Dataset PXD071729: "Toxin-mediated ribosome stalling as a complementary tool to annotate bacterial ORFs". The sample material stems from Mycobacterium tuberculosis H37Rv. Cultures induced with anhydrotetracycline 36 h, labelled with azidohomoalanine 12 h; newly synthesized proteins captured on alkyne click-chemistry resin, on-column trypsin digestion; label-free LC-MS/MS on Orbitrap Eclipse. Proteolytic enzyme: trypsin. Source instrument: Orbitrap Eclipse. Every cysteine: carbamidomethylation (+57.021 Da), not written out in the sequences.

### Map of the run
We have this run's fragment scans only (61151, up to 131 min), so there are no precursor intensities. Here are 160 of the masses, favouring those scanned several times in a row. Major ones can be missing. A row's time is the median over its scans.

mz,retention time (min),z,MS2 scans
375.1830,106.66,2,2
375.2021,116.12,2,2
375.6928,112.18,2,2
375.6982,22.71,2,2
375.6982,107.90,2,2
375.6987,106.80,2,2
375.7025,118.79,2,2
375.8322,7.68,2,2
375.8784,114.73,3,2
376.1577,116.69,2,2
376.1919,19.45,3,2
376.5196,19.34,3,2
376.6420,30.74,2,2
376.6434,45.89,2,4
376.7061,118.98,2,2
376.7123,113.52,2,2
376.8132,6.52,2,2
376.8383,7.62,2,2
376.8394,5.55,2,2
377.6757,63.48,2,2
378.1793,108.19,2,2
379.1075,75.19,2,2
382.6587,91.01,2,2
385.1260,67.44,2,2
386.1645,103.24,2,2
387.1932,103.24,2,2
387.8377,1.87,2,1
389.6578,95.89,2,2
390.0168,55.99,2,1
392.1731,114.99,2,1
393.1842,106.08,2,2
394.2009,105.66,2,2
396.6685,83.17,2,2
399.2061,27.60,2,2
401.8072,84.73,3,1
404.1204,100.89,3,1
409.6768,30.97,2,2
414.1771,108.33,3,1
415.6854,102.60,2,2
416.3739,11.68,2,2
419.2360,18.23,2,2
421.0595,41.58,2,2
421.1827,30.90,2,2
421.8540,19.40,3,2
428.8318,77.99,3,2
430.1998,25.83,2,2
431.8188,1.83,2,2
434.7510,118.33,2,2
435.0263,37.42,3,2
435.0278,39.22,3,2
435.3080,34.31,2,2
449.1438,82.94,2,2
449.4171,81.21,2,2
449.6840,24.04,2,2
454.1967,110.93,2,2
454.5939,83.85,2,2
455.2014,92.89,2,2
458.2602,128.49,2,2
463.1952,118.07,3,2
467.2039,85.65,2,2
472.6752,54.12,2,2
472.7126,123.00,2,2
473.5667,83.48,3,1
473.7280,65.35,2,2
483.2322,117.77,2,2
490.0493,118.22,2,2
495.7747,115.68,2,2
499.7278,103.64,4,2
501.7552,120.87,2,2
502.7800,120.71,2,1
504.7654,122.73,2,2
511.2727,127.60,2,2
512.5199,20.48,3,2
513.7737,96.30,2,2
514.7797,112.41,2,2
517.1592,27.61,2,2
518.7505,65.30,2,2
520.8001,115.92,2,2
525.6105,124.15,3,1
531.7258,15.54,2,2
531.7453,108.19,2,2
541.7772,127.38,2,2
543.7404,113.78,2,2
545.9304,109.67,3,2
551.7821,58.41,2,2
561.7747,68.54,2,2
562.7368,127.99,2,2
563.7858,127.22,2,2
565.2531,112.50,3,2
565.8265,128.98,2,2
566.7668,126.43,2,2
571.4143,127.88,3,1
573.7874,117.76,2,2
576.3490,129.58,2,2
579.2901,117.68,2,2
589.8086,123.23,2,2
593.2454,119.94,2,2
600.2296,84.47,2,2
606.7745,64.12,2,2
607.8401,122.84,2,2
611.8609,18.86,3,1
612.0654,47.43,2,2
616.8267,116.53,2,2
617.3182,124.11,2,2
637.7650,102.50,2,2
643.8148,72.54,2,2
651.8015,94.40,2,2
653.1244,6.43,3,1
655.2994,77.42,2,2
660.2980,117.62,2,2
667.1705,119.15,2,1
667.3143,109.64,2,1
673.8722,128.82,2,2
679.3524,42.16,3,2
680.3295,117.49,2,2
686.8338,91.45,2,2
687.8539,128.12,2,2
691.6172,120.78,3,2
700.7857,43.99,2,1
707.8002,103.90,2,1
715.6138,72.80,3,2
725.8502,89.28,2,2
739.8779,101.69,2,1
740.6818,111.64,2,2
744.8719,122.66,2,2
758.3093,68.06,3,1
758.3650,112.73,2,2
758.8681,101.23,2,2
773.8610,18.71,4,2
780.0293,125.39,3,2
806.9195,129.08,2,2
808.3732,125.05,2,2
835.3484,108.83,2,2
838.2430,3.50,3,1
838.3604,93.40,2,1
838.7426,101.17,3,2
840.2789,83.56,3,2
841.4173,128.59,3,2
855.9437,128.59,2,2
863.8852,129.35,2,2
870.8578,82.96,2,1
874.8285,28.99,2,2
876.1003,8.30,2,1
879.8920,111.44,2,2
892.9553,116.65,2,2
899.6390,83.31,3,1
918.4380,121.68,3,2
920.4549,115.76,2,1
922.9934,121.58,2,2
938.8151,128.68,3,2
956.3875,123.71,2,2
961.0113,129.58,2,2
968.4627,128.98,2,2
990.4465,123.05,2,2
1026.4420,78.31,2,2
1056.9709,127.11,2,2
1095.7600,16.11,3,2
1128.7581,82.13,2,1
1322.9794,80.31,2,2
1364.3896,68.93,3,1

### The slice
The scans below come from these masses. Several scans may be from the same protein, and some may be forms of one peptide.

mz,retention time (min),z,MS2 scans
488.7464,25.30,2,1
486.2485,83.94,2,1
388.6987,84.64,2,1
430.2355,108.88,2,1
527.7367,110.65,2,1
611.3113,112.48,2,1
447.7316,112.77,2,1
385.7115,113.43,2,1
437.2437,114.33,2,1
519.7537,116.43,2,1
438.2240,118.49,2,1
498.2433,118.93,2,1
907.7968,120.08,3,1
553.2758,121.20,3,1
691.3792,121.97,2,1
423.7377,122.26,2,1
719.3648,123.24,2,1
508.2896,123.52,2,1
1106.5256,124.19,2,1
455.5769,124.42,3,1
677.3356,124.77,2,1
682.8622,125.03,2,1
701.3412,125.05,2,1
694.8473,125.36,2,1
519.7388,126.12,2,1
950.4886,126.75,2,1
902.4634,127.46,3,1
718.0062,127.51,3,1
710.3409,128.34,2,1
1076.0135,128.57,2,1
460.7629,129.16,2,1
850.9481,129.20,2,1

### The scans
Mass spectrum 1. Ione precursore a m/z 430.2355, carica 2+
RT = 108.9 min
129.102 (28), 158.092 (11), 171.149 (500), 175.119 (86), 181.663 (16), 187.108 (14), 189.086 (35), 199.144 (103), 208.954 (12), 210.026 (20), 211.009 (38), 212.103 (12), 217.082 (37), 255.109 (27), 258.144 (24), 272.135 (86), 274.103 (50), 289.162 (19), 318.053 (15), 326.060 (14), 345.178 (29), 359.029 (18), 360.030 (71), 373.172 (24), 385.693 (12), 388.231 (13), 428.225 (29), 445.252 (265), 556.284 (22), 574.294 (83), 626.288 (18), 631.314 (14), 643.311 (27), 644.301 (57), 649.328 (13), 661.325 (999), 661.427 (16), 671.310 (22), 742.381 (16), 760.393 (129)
Putative IDs: {"VVSEGVNR": 0.99}
Ion assignments:
mz,ion
175.119,y1
289.162,y2
388.231,y3
445.252,y4
574.294,y5
661.325,y6
760.393,y7
199.144,b2
158.092,y1-NH3
272.135,y2-NH3
428.225,y4-NH3
556.284,y5-H2O
643.311,y6-H2O
644.301,y6-NH3
742.381,y7-H2O
171.149,a2
187.108,int(VS)
189.086,int(SE-CO)
217.082,int(SE)
274.103,int(SEG)
373.172,int(VSEG)

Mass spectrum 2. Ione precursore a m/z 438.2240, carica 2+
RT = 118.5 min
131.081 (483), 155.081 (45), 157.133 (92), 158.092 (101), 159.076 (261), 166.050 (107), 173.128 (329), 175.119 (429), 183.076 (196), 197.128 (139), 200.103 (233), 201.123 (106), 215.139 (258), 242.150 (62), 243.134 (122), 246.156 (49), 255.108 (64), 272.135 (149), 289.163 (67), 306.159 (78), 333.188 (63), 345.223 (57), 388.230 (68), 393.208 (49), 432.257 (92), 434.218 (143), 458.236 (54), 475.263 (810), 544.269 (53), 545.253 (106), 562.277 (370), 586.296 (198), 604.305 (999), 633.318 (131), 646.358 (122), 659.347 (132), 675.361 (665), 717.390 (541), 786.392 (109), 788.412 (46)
Putative IDs: {"EIAGCVAR": 0.99}
Ion assignments:
mz,ion
175.119,y1
246.156,y2
345.223,y3
562.277,y5
633.318,y6
243.134,b2
158.092,y1-NH3
545.253,y5-NH3
215.139,a2
Probably co-isolated: SALESVNR, charge 2, m/z 438.23; its peaks: b2 159.076, y2 289.163, y3 388.230, y4 475.263, y5 604.305, y6 717.390

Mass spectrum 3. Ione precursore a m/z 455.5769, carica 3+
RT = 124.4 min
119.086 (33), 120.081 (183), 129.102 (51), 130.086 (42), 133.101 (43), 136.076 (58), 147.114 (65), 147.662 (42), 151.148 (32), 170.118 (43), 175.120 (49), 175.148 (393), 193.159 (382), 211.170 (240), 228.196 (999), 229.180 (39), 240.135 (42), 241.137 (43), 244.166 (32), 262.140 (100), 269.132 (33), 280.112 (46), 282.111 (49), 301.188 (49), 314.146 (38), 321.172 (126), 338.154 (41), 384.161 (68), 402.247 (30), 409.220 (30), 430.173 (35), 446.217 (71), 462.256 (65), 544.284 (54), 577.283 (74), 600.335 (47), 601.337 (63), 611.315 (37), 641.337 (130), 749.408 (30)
Putative IDs: {"NQAIVVETTAYR": 0.90}
Ion assignments:
mz,ion
175.120,y1
409.220,y3
611.315,y5
314.146,b3
136.076,imm(Y)

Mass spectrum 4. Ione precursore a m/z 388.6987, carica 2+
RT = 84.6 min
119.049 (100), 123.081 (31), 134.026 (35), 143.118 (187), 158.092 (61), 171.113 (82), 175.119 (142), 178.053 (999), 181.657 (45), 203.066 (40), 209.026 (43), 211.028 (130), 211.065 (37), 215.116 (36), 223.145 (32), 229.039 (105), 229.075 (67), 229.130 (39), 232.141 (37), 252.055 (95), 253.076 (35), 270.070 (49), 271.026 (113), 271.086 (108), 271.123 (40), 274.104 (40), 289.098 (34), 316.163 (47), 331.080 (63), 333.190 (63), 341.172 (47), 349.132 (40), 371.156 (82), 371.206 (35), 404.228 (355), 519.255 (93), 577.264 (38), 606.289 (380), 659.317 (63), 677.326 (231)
Putative IDs: {"VASDATGR": 0.99}
Ion assignments:
mz,ion
175.119,y1
232.141,y2
333.190,y3
404.228,y4
519.255,y5
606.289,y6
677.326,y7
171.113,b2
158.092,y1-NH3
215.116,y2-NH3
316.163,y3-NH3
659.317,y7-H2O
143.118,a2
203.066,int(SD)
274.104,int(ASD)

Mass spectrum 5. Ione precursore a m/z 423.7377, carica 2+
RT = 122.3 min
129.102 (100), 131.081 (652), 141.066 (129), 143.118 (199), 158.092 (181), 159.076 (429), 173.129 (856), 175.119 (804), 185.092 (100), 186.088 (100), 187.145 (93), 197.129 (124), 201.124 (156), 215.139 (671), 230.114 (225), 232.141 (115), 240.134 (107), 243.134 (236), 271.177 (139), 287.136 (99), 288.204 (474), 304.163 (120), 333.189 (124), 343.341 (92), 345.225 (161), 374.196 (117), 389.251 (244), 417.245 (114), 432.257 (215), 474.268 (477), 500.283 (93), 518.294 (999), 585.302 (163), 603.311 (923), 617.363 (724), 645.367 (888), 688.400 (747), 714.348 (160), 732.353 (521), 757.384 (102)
Putative IDs: {"SAAVTEIR": 0.99}
Ion assignments:
mz,ion
175.119,y1
288.204,y2
417.245,y3
518.294,y4
617.363,y5
688.400,y6
159.076,b2
230.114,b3
158.092,y1-NH3
271.177,y2-NH3
500.283,y4-H2O
141.066,b2-H2O
131.081,a2
173.129,int(VT-CO)
201.124,int(VT)
215.139,int(EI-CO)
243.134,int(EI)

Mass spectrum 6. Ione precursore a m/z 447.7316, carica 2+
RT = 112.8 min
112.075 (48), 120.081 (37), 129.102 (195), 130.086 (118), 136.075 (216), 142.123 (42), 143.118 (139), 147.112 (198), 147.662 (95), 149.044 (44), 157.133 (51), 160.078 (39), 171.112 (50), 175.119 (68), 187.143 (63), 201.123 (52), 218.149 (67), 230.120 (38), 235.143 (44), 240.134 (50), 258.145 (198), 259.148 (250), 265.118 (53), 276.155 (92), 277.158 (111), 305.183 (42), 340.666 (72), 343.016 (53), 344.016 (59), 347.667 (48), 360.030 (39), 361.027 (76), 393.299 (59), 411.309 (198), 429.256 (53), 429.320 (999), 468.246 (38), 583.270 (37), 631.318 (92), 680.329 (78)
Putative IDs: {"ITPDYSAK": 0.99}
Ion assignments:
mz,ion
147.112,y1
218.149,y2
305.183,y3
468.246,y4
583.270,y5
680.329,y6
340.666,y6++
129.102,y1-H2O
130.086,y1-NH3
201.123,y2-NH3
187.143,a2
136.075,imm(Y)

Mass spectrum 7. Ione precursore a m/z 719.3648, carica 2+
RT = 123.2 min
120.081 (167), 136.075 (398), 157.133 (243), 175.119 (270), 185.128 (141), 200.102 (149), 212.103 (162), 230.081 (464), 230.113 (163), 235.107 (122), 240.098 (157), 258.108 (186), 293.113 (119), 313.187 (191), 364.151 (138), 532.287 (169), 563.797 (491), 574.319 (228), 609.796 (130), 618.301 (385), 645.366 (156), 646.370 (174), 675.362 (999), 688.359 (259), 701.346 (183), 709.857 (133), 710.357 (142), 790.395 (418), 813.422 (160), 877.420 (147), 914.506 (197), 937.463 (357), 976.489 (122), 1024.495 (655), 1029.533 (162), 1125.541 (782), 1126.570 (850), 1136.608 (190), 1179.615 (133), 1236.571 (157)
Putative IDs: {"IAQTSFDTGADLAK": 0.99}
Ion assignments:
mz,ion
574.319,y6
675.362,y7
790.395,y8
937.463,y9
1024.495,y10
1125.541,y11
185.128,b2
313.187,b3
1236.571,y12-NH3
618.301,y12-H2O++
157.133,a2
710.357,p-H2O++
200.102,int(AQ)
212.103,int(QT-H2O)
230.113,int(QT)
235.107,int(SF)
364.151,int(FDT)
120.081,imm(F)

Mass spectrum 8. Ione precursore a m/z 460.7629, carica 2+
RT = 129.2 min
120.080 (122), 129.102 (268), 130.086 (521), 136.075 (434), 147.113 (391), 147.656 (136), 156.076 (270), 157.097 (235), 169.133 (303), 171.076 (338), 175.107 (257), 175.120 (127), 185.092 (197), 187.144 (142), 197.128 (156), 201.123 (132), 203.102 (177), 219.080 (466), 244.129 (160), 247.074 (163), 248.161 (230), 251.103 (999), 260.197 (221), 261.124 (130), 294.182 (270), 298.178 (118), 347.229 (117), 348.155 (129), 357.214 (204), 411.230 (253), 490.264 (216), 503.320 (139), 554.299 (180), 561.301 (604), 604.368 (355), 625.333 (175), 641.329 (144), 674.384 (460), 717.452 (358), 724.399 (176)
Putative IDs: {"VPVEQLVH": 0.75}
Ion assignments:
mz,ion
156.076,y1
625.333,y5
724.399,y6
411.230,y7++
197.128,b2
169.133,a2

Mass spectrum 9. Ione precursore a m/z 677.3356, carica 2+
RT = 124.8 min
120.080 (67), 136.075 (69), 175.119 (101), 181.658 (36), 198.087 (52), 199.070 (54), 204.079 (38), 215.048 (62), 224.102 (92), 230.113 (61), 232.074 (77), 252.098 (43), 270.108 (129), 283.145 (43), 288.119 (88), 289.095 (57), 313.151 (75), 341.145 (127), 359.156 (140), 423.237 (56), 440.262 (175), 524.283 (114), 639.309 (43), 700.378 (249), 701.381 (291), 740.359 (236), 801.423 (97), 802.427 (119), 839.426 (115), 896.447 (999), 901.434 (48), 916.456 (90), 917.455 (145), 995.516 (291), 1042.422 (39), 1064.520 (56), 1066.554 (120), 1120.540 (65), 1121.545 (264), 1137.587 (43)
Putative IDs: {"ESAAVGVTDTTFR": 0.99}
Ion assignments:
mz,ion
175.119,y1
423.237,y3
524.283,y4
639.309,y5
740.359,y6
839.426,y7
896.447,y8
995.516,y9
1066.554,y10
1137.587,y11
288.119,b3
359.156,b4
199.070,b2-H2O
270.108,b3-H2O
341.145,b4-H2O
230.113,int(SAA)
120.080,imm(F)
Probably co-isolated: ACGFDTPYPPAR, charge 2, m/z 676.31; its peaks: b2 232.074, b3 289.095, y4 440.262, y6 700.378, y7 801.423, y8 916.456, y10 1120.540

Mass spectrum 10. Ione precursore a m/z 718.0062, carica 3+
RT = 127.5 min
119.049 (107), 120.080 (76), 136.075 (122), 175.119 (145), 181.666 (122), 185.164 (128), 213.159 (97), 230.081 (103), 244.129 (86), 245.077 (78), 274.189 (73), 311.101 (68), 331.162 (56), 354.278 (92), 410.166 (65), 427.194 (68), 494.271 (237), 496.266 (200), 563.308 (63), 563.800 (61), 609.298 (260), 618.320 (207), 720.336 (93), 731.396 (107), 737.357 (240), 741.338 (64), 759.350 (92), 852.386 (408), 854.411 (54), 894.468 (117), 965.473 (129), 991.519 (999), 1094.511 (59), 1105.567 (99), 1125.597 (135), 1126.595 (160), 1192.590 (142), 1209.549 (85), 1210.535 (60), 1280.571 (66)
Putative IDs: {"IVESGGSELADELDQN[Deamidated]GYVR": 0.99}
Ion assignments:
mz,ion
175.119,y1
274.189,y2
494.271,y4
609.298,y5
737.357,y6
852.386,y7
965.473,y8
1094.511,y9
1280.571,y11
213.159,b2
759.350,b8
720.336,y6-NH3
741.338,b8-H2O
185.164,a2
245.077,int(DE)
136.075,imm(Y)

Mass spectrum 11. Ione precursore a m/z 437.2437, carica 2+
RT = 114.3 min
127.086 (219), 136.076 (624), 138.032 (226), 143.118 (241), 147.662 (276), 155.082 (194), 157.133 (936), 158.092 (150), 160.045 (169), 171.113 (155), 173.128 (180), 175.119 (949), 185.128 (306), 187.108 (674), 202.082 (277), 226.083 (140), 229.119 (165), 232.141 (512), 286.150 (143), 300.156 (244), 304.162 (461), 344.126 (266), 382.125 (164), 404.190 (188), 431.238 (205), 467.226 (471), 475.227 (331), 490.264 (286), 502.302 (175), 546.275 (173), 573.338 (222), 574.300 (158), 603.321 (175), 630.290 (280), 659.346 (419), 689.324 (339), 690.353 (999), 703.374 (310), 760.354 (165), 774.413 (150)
Putative IDs: {"VANVTVDR": 0.99}
Ion assignments:
mz,ion
175.119,y1
490.264,y4
703.374,y6
774.413,y7
171.113,b2
158.092,y1-NH3
143.118,a2

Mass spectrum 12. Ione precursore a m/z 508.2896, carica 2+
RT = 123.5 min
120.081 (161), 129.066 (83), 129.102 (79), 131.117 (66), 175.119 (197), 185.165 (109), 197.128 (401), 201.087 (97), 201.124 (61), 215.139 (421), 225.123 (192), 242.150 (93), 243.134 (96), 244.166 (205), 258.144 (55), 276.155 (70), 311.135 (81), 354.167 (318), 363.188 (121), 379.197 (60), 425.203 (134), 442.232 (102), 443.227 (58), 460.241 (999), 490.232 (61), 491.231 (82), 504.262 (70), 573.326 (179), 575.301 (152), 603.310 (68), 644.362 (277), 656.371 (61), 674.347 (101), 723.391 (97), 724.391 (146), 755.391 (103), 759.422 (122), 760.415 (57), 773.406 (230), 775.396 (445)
Putative IDs: {"AALADLERR picked at isotope +1": 0.50}
Ion assignments:
mz,ion
175.119,y1
759.422,y6
442.232,b5
443.227,y3-NH3

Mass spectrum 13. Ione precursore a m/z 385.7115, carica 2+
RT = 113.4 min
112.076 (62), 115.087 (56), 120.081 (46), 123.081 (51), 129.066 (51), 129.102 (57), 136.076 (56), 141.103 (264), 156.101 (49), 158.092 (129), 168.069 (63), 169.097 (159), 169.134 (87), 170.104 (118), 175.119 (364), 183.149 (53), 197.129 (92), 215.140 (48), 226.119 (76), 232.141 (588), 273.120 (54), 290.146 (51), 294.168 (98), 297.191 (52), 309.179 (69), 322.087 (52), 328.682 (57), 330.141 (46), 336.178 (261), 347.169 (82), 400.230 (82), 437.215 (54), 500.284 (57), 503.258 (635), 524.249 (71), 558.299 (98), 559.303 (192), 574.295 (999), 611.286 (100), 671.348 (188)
Putative IDs: {"VPAGVDGR": 0.99}
Ion assignments:
mz,ion
175.119,y1
232.141,y2
347.169,y3
503.258,y5
574.295,y6
671.348,y7
336.178,y7++
197.129,b2
158.092,y1-NH3
330.141,y3-NH3
169.134,a2
129.066,int(AG)
141.103,int(PA-CO)
169.097,int(PA)
226.119,int(PAG)

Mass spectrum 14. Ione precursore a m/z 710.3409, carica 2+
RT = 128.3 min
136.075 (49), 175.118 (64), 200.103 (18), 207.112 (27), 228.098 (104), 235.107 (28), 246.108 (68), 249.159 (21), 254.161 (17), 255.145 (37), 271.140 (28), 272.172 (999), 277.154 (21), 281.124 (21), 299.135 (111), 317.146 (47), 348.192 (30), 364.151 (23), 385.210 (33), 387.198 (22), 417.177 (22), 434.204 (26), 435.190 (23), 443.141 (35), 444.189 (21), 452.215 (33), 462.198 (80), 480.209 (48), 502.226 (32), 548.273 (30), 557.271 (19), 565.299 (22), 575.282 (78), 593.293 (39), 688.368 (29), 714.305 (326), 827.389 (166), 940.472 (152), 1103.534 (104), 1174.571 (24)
Putative IDs: {"SGTAYLLPDDDPR": 0.99}
Ion assignments:
mz,ion
175.118,y1
272.172,y2
387.198,y3
502.226,y4
714.305,y6
827.389,y7
940.472,y8
1103.534,y9
1174.571,y10
246.108,b3
317.146,b4
480.209,b5
593.293,b6
254.161,y2-H2O
255.145,y2-NH3
228.098,b3-H2O
299.135,b4-H2O
462.198,b5-H2O
575.282,b6-H2O
688.368,b7-H2O
452.215,a5
565.299,a6
207.112,int(AY-CO)
235.107,int(AY)
249.159,int(YL-CO)
277.154,int(YL)
348.192,int(AYL)
443.141,int(PDDD)
136.075,imm(Y)

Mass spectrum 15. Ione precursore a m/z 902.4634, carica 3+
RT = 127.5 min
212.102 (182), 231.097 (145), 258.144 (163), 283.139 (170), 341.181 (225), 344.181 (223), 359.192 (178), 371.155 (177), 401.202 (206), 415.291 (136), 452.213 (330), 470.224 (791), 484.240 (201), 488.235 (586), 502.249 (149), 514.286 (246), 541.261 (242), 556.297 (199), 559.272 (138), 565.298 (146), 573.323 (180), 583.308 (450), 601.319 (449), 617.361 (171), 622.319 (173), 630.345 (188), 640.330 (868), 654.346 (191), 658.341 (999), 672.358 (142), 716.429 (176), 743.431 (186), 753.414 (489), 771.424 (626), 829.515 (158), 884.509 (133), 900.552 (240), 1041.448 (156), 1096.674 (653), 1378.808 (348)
Putative IDs: {"[Acetyl]-MLPETNQDEVQPNAPVALVTVEIR": 0.90}
Ion assignments:
mz,ion
617.361,y5
716.429,y6
829.515,y7
900.552,y8
1096.674,y10
1378.808,y13

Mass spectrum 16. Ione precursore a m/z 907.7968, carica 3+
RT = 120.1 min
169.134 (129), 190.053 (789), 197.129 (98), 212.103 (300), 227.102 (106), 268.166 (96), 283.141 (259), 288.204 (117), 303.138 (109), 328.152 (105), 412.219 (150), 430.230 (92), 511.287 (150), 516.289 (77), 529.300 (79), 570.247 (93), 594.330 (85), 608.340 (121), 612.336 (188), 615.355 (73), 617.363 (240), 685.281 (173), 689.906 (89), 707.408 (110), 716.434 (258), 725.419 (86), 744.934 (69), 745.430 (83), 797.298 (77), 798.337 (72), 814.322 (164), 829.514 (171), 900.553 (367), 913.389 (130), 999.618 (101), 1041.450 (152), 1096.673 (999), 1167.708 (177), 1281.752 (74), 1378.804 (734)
Compared with scan 15, the neutral mass is about 16.00 Da heavier. Recurring here: that scan's y5, y6, y7, y8, y10 and y13.
Putative IDs: {"[Acetyl]-M[Oxidation]LPETNQDEVQPNAPVALVTVEIR": 0.99}
Ion assignments:
mz,ion
288.204,y2
617.363,y5
716.434,y6
829.514,y7
900.553,y8
999.618,y9
1096.673,y10
1167.708,y11
1281.752,y12
1378.804,y13
689.906,y13++
190.053,b1
303.138,b2
744.934,y14-H2O++
169.134,int(PV-CO)
197.129,int(PV)
212.103,int(PN)
227.102,int(PE)
268.166,int(APV)
283.141,int(PNA)
328.152,int(PET)
685.281,int(PETNQD)
745.430,y14-H2O++ isotope

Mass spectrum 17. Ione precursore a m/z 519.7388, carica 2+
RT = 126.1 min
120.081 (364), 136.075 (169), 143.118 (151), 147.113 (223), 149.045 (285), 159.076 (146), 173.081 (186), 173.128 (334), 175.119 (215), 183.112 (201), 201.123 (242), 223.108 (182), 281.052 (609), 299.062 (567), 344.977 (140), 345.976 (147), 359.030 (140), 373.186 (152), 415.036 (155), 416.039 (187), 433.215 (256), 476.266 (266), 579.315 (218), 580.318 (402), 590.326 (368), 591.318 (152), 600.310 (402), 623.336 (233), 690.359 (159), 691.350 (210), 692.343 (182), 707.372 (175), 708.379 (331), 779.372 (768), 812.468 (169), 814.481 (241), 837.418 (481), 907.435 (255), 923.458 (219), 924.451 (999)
Putative IDs: {"MQSTDGMIR": 0.90}
Ion assignments:
mz,ion
175.119,y1
476.266,y4
692.343,y6
779.372,y7
907.435,y8

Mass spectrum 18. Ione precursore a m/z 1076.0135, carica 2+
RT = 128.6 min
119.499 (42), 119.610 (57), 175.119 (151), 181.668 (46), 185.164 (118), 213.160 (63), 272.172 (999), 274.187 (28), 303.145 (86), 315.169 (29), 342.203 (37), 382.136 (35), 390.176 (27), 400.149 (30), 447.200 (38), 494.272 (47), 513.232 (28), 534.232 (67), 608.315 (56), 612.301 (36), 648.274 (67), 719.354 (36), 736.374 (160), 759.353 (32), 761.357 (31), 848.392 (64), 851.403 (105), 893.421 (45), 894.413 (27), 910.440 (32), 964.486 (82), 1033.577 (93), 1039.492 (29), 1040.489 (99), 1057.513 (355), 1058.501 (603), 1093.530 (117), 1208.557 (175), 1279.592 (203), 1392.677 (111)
Relative to scan 10, the neutral mass is about 0.98 Da lighter. The peaks in common include that scan's b2, b8, y1, y2 and y4. Moved by the same mass: that scan's y5 to 608.315, y6 to 736.374, y7 to 851.403, y8 to 964.486, y9 to 1093.530.
Putative IDs: {"IVESGGSELADELDQNGYVR": 0.99}
Ion assignments:
mz,ion
175.119,y1
274.187,y2
494.272,y4
608.315,y5
736.374,y6
851.403,y7
964.486,y8
1093.530,y9
1208.557,y10
1279.592,y11
1392.677,y12
761.357,y13++
213.160,b2
342.203,b3
759.353,b8
1058.501,b11
719.354,y6-NH3
612.301,b7-H2O
1040.489,b11-H2O
185.164,a2

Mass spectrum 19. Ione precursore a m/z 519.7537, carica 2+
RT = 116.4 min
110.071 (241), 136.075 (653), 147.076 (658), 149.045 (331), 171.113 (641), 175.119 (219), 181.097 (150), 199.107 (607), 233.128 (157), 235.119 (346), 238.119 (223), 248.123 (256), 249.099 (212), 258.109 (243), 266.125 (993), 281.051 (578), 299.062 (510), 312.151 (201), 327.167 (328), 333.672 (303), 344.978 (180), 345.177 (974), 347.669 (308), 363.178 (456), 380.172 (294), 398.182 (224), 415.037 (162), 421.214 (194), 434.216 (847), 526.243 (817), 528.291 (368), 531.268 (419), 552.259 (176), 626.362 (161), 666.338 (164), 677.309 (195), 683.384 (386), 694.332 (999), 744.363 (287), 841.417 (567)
Putative IDs: {"YPHQPAPTGA": 0.99}
Ion assignments:
mz,ion
147.076,y2
248.123,y3
345.177,y4
398.182,b3
526.243,b4
312.151,b5++
694.332,b6
347.669,b6++
327.167,y4-H2O
380.172,b3-H2O
677.309,b6-NH3
233.128,a2
666.338,a6
363.178,int(PHQ)
434.216,int(HQPA)
531.268,int(PHQPA)
110.071,imm(H)
136.075,imm(Y)

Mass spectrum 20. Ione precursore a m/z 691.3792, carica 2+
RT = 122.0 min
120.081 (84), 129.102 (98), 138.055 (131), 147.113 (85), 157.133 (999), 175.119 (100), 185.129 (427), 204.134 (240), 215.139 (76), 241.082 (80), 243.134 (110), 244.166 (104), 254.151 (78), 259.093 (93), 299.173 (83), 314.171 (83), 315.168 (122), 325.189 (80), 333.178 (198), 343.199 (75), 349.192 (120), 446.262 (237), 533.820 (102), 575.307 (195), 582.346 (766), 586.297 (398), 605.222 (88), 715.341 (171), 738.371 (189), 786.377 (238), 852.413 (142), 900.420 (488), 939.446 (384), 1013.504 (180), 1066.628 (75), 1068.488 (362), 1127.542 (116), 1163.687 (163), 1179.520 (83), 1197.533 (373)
Putative IDs: {"AM[Oxidation]PPAGGVVLGTAPK": 0.90}
Ion assignments:
mz,ion
147.113,y1
244.166,y2
1066.628,y12
533.820,y12++
1163.687,y13
582.346,y13++
129.102,y1-H2O
Probably co-isolated: ALEESNYELEGK, charge 2, m/z 691.33; its peaks: b2 185.129, y2 204.134, b3 314.171, y3 333.178, y4 446.262, y5 575.307, y6 738.371, y7 852.413, y8 939.446, y9 1068.488, y10 1197.533

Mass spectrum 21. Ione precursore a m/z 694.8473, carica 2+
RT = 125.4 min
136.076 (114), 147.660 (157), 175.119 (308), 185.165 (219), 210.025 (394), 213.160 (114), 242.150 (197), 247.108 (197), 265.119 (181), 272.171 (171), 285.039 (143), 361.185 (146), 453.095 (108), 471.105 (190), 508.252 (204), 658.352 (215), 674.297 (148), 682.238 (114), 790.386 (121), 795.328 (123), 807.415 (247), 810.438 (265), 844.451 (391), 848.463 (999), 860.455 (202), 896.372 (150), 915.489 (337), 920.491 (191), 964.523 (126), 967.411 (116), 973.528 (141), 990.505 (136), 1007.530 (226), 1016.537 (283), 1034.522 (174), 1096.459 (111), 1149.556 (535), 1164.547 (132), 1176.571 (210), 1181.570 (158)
Putative IDs: {"[Gln->pyro-Glu]-QLPM[Oxidation]TMLETIGR": 0.55}
Ion assignments:
mz,ion
175.119,y1
920.491,y8
Probably co-isolated: VLCTASVTEGVPR, charge 2, m/z 694.86; its peaks: b2 213.160, y2 272.171, y6 658.352, y8 844.451, y9 915.489, y10 1016.537, y11 1176.571

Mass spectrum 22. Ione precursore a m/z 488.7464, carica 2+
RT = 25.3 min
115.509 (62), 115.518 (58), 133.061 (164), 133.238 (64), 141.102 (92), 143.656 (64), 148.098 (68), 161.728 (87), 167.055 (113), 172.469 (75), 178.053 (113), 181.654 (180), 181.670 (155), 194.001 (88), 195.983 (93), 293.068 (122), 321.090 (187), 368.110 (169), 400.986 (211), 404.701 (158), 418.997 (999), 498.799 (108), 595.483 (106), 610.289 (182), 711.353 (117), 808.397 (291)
Putative IDs: no confident match

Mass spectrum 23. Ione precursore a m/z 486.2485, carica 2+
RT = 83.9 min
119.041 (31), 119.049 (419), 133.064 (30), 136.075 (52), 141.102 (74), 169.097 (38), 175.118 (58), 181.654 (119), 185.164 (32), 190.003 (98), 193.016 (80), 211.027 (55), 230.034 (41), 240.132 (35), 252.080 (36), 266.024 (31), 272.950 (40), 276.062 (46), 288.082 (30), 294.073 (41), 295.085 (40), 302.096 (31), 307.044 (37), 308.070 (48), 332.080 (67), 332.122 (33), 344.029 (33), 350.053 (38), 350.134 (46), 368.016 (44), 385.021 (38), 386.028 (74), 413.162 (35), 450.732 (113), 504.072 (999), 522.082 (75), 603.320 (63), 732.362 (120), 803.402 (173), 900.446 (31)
Putative IDs: {"APAETQAQR": 0.99}
Ion assignments:
mz,ion
175.118,y1
603.320,y5
732.362,y6
803.402,y7
900.446,y8
450.732,y8++
169.097,b2
240.132,b3
141.102,a2

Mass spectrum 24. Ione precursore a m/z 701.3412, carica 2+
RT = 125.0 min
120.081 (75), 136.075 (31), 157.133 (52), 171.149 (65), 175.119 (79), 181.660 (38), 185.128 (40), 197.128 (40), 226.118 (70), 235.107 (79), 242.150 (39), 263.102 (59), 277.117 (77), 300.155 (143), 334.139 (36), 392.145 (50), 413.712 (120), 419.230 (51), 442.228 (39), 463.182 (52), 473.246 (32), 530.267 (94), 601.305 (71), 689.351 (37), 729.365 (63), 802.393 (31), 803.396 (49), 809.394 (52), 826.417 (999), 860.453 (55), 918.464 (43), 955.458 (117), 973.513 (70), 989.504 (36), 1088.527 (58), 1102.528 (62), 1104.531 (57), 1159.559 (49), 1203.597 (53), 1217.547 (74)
Putative IDs: {"LADFEPGAAGPGGSR": 0.99}
Ion assignments:
mz,ion
175.119,y1
473.246,y5
530.267,y6
601.305,y7
729.365,y9
826.417,y10
413.712,y10++
955.458,y11
1102.528,y12
1217.547,y13
185.128,b2
300.155,b3
809.394,y10-NH3
157.133,a2
226.118,int(PGA)
235.107,int(DF-CO)
263.102,int(DF)
277.117,int(FE)
334.139,int(ADF)
392.145,int(DFE)
463.182,int(ADFE)
120.081,imm(F)

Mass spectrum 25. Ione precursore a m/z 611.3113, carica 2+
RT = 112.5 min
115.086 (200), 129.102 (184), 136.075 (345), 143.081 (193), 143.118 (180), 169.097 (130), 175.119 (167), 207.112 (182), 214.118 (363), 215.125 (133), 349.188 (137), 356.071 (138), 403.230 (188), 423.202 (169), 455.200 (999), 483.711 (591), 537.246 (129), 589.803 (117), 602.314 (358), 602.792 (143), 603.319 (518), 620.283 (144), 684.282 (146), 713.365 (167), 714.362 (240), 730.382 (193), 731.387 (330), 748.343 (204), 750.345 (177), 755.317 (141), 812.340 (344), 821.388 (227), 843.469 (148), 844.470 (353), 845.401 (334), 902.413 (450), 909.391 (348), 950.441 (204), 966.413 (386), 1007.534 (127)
Putative IDs: {"AVTSLM[Oxidation]GPTGSGK": 0.60}
Ion assignments:
mz,ion
603.319,y7
750.345,y8
129.102,y1-H2O
143.118,a2
602.314,p-H2O++
602.792,p-NH3++
Probably co-isolated: VGVGPGAM[Oxidation]CTTR, charge 2, m/z 611.29; its peaks: y1 175.119, y4 537.246, y5 684.282, y6 755.317, y7 812.340, y8 909.391, y9 966.413

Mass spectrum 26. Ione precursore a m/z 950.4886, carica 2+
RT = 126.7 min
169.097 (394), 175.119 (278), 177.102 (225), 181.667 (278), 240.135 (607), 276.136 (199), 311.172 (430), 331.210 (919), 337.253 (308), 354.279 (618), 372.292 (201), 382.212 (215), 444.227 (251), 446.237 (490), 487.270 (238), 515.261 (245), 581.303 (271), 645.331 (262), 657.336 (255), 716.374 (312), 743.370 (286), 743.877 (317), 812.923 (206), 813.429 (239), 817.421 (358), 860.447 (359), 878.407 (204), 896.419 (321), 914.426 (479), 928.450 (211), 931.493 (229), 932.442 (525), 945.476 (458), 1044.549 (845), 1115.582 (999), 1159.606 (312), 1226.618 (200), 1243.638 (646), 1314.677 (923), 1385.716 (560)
Putative IDs: {"GFAPAAAAQAVQTAAQN[Deamidated]GVR": 0.99}
Ion assignments:
mz,ion
175.119,y1
331.210,y3
446.237,y4
645.331,y6
716.374,y7
817.421,y8
945.476,y9
1044.549,y10
1115.582,y11
1243.638,y12
1314.677,y13
1385.716,y14
812.923,y17++
276.136,b3
444.227,b5
515.261,b6
657.336,b8
928.450,y9-NH3
1226.618,y12-NH3
177.102,a2
487.270,a6
169.097,int(AP)
240.135,int(APA)
311.172,int(APAA)
382.212,int(PAAAA)
813.429,y17++ isotope

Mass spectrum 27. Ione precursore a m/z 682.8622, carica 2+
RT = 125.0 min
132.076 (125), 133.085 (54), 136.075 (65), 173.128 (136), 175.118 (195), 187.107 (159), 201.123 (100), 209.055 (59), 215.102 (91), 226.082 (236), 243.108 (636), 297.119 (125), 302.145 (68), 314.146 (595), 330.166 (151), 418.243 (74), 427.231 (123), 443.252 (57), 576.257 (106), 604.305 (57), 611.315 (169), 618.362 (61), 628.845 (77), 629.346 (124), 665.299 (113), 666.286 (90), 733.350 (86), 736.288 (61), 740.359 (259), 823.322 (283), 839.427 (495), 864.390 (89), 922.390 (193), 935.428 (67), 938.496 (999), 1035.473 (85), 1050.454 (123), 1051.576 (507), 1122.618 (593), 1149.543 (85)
Same neutral mass as scan 3, in a different charge state. The peaks in common include that scan's b3, y1 and y5.
Putative IDs: {"NQAIVVETTAYR": 0.99}
Ion assignments:
mz,ion
175.118,y1
611.315,y5
740.359,y6
839.427,y7
938.496,y8
1051.576,y9
1122.618,y10
243.108,b2
314.146,b3
427.231,b4
226.082,b2-NH3
297.119,b3-NH3
136.075,imm(Y)
Probably co-isolated: SLEIVSCPSCGR, charge 2, m/z 682.82; its peaks: b2 201.123, b3 330.166, b4 443.252, y5 576.257, y6 736.288, y7 823.322, y8 922.390, y9 1035.473

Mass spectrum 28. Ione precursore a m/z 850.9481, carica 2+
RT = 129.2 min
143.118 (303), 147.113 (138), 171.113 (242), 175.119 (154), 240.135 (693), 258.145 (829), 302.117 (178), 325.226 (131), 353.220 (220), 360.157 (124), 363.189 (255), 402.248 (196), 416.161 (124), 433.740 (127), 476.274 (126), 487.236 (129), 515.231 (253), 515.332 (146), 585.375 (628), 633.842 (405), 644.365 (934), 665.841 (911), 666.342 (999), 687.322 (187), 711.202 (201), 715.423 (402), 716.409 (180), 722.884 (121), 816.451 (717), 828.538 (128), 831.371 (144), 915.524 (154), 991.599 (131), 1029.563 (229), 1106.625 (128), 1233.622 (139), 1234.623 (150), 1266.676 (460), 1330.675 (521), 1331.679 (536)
Putative IDs: {"GISLPGM[Oxidation]NVTAPALSEK": 0.99}
Ion assignments:
mz,ion
147.113,y1
363.189,y3
476.274,y4
644.365,y6
816.451,y8
915.524,y9
1029.563,y10
1233.622,y12
1330.675,y13
665.841,y13++
171.113,b2
258.145,b3
1266.676,y13-CH4SO
633.842,y13-CH4SO++
240.135,b3-H2O
353.220,b4-H2O
143.118,a2
302.117,int(PGM[Oxidation])
416.161,int(PGM[Oxidation]N)
515.231,int(PGM[Oxidation]NV)
666.342,y13++ isotope
1234.623,y12 isotope
1331.679,y13 isotope

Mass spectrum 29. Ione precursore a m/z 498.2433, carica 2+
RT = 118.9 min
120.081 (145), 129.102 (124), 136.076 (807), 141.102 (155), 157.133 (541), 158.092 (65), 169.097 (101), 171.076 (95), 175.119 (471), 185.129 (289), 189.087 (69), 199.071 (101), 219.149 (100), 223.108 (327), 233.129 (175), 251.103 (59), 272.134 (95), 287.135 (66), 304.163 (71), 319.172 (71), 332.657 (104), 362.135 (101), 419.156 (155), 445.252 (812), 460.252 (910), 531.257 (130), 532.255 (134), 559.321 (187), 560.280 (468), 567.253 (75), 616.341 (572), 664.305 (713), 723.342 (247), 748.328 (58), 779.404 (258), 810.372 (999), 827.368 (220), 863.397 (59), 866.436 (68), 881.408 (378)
Putative IDs: {"ESYGVGVER": 0.99}
Ion assignments:
mz,ion
175.119,y1
304.163,y2
460.252,y4
559.321,y5
616.341,y6
779.404,y7
866.436,y8
158.092,y1-NH3
287.135,y2-NH3
199.071,b2-H2O
362.135,b3-H2O
419.156,b4-H2O
189.087,a2
136.076,imm(Y)
Probably co-isolated: LASYDGVNR, charge 2, m/z 497.75; its peaks: b2 185.129, y4 445.252, y5 560.280, y6 723.342, y7 810.372, y8 881.408

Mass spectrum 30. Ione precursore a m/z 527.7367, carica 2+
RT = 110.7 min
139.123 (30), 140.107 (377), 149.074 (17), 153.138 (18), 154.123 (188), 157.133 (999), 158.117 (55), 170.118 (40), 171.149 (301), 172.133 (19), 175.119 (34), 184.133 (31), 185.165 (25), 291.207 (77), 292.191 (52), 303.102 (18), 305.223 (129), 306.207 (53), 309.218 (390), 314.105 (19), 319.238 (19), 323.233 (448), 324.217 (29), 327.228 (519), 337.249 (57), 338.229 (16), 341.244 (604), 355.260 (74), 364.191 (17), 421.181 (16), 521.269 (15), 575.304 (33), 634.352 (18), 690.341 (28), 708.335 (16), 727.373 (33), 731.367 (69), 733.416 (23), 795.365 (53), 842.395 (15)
Against scan 17, this peptide measures about 16.00 Da heavier. Shared peaks include that scan's y1. Moved by the same mass: scan 17's y6 to 708.335, y7 to 795.365.
Putative IDs: {"MQSTDGM[Oxidation]IR": 0.85}
Ion assignments:
mz,ion
175.119,y1
708.335,y6
795.365,y7
731.367,y7-CH4SO

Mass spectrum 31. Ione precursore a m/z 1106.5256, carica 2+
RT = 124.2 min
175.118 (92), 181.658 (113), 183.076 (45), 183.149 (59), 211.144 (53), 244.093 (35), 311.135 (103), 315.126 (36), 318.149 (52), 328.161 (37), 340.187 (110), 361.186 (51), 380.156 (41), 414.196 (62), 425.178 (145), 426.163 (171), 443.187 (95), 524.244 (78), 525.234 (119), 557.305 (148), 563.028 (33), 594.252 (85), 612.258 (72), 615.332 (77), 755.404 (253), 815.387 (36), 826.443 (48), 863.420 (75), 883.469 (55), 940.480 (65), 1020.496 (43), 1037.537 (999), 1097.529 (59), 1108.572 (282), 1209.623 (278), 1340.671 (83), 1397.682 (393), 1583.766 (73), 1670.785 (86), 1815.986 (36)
Putative IDs: {"QAQDVSWGMTAPGGAPTPVADR": 0.99}
Ion assignments:
mz,ion
175.118,y1
361.186,y3
557.305,y5
755.404,y7
826.443,y8
883.469,y9
940.480,y10
1037.537,y11
1108.572,y12
1209.623,y13
1340.671,y14
1397.682,y15
1583.766,y16
1670.785,y17
328.161,b3
443.187,b4
183.076,b2-NH3
311.135,b3-NH3
425.178,b4-H2O
426.163,b4-NH3
524.244,b5-H2O
525.234,b5-NH3
612.258,b6-NH3
1097.529,p-H2O++
244.093,int(QD)
414.196,int(AQDV)

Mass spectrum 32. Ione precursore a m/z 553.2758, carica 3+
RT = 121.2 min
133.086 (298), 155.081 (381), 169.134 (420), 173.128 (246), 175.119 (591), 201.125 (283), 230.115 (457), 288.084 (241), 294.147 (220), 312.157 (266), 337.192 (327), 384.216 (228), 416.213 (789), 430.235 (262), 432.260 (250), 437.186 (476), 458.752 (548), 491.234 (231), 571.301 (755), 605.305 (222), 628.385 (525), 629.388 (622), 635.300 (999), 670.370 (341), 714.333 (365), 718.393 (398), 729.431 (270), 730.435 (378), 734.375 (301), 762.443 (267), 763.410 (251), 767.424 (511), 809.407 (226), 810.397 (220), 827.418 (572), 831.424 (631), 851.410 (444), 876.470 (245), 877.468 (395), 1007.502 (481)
Putative IDs: {"GPGQM[Oxidation]LGGLPVGQM[Oxidation]GAR": 0.90}
Ion assignments:
mz,ion
175.119,y1
635.300,y6
734.375,y7
831.424,y8
416.213,y8++
155.081,b2
714.333,b8
827.418,b9
571.301,y6-CH4SO
670.370,y7-CH4SO
767.424,y8-CH4SO
384.216,y8-CH4SO++
809.407,b9-H2O
810.397,b9-NH3

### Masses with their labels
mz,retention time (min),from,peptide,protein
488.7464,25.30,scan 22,not assigned,-
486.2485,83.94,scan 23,APAETQAQR,hsp
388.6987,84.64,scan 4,VASDATGR,pyk
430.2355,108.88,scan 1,VVSEGVNR,Probable conserved ATP-binding protein ABC transporter (O53154)
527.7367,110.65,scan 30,MQSTDGM[Oxidation]IR,pyk
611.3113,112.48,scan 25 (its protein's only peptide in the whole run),AVTSLM[Oxidation]GPTGSGK (uncertain),"pstB2, if the peptide is right (rests on one peptide)"
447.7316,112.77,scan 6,ITPDYSAK,embB
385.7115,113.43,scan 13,VPAGVDGR,Conserved protein (O53842)
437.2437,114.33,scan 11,VANVTVDR,papA1
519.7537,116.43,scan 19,YPHQPAPTGA,Probable conserved ATP-binding protein ABC transporter (O53154)
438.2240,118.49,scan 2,EIAGCVAR,Rv2067c (or a close relative)
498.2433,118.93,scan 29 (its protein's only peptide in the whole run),ESYGVGVER,rplS (rests on one peptide)
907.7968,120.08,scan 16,[Acetyl]-M[Oxidation]LPETNQDEVQPNAPVALVTVEIR,Conserved protein (O53842)
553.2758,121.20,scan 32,GPGQM[Oxidation]LGGLPVGQM[Oxidation]GAR,PPE18
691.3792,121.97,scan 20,AM[Oxidation]PPAGGVVLGTAPK,embB
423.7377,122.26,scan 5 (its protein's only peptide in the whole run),SAAVTEIR,cwlM (rests on one peptide)
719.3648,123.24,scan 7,IAQTSFDTGADLAK,papA1
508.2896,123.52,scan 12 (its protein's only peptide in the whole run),AALADLERR picked at isotope +1 (uncertain),"purB, if the peptide is right (rests on one peptide)"
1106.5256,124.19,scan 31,QAQDVSWGMTAPGGAPTPVADR,Conserved protein (O53842)
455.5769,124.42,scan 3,NQAIVVETTAYR,Conserved protein (O53842)
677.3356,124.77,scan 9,ESAAVGVTDTTFR,pca
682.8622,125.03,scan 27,NQAIVVETTAYR,Conserved protein (O53842)
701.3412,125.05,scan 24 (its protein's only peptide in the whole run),LADFEPGAAGPGGSR,Conserved protein (I6YB49) (rests on one peptide)
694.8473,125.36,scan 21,[Gln->pyro-Glu]-QLPM[Oxidation]TMLETIGR (uncertain),"Conserved protein (P95144), if the peptide is right"
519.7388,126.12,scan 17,MQSTDGMIR,pyk
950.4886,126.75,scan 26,GFAPAAAAQAVQTAAQN[Deamidated]GVR,PPE18
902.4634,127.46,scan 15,[Acetyl]-MLPETNQDEVQPNAPVALVTVEIR,Conserved protein (O53842)
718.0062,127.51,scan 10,IVESGGSELADELDQN[Deamidated]GYVR,Probable conserved ATP-binding protein ABC transporter (O53154)
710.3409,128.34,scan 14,SGTAYLLPDDDPR,Conserved protein (P95144)
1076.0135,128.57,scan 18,IVESGGSELADELDQNGYVR,Probable conserved ATP-binding protein ABC transporter (O53154)
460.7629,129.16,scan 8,VPVEQLVH (uncertain),"chdC, if the peptide is right"
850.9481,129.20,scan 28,GISLPGM[Oxidation]NVTAPALSEK,pyk

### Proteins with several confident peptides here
- Scans 1, 10, 18 and 19: 3 peptides of Probable conserved ATP-binding protein ABC transporter (Rv1463, O53154). These scans cover residues 188-195, 230-249 and 257-266 of its 266 residues.
- Scans 3, 13, 15, 16, 27 and 31: 4 peptides of Conserved protein (Rv0831c, O53842). These scans cover residues 1-24, 52-73, 90-101 and 139-146 of its 271 residues.
- Scans 4, 17, 28 and 30: 3 peptides of Pyruvate kinase (pyk, P9WKE5). These scans cover residues 53-60, 156-172 and 419-427 of its 472 residues.
- Scans 6 and 20: 2 peptides of Probable arabinosyltransferase B (embB, P9WNL7). These scans cover residues 90-104 and 1014-1021 of its 1098 residues.
- Scans 7 and 11: 2 peptides of 2'-acyl-2-O-sulfo-trehalose (hydroxy)phthioceranyltransferase PapA1 (papA1, P9WIK9). These scans cover residues 348-361 and 502-509 of its 511 residues.
- Scans 26 and 32: 2 peptides of PPE family protein PPE18 (PPE18, L7N675). These scans cover residues 268-287 and 350-366 of its 391 residues.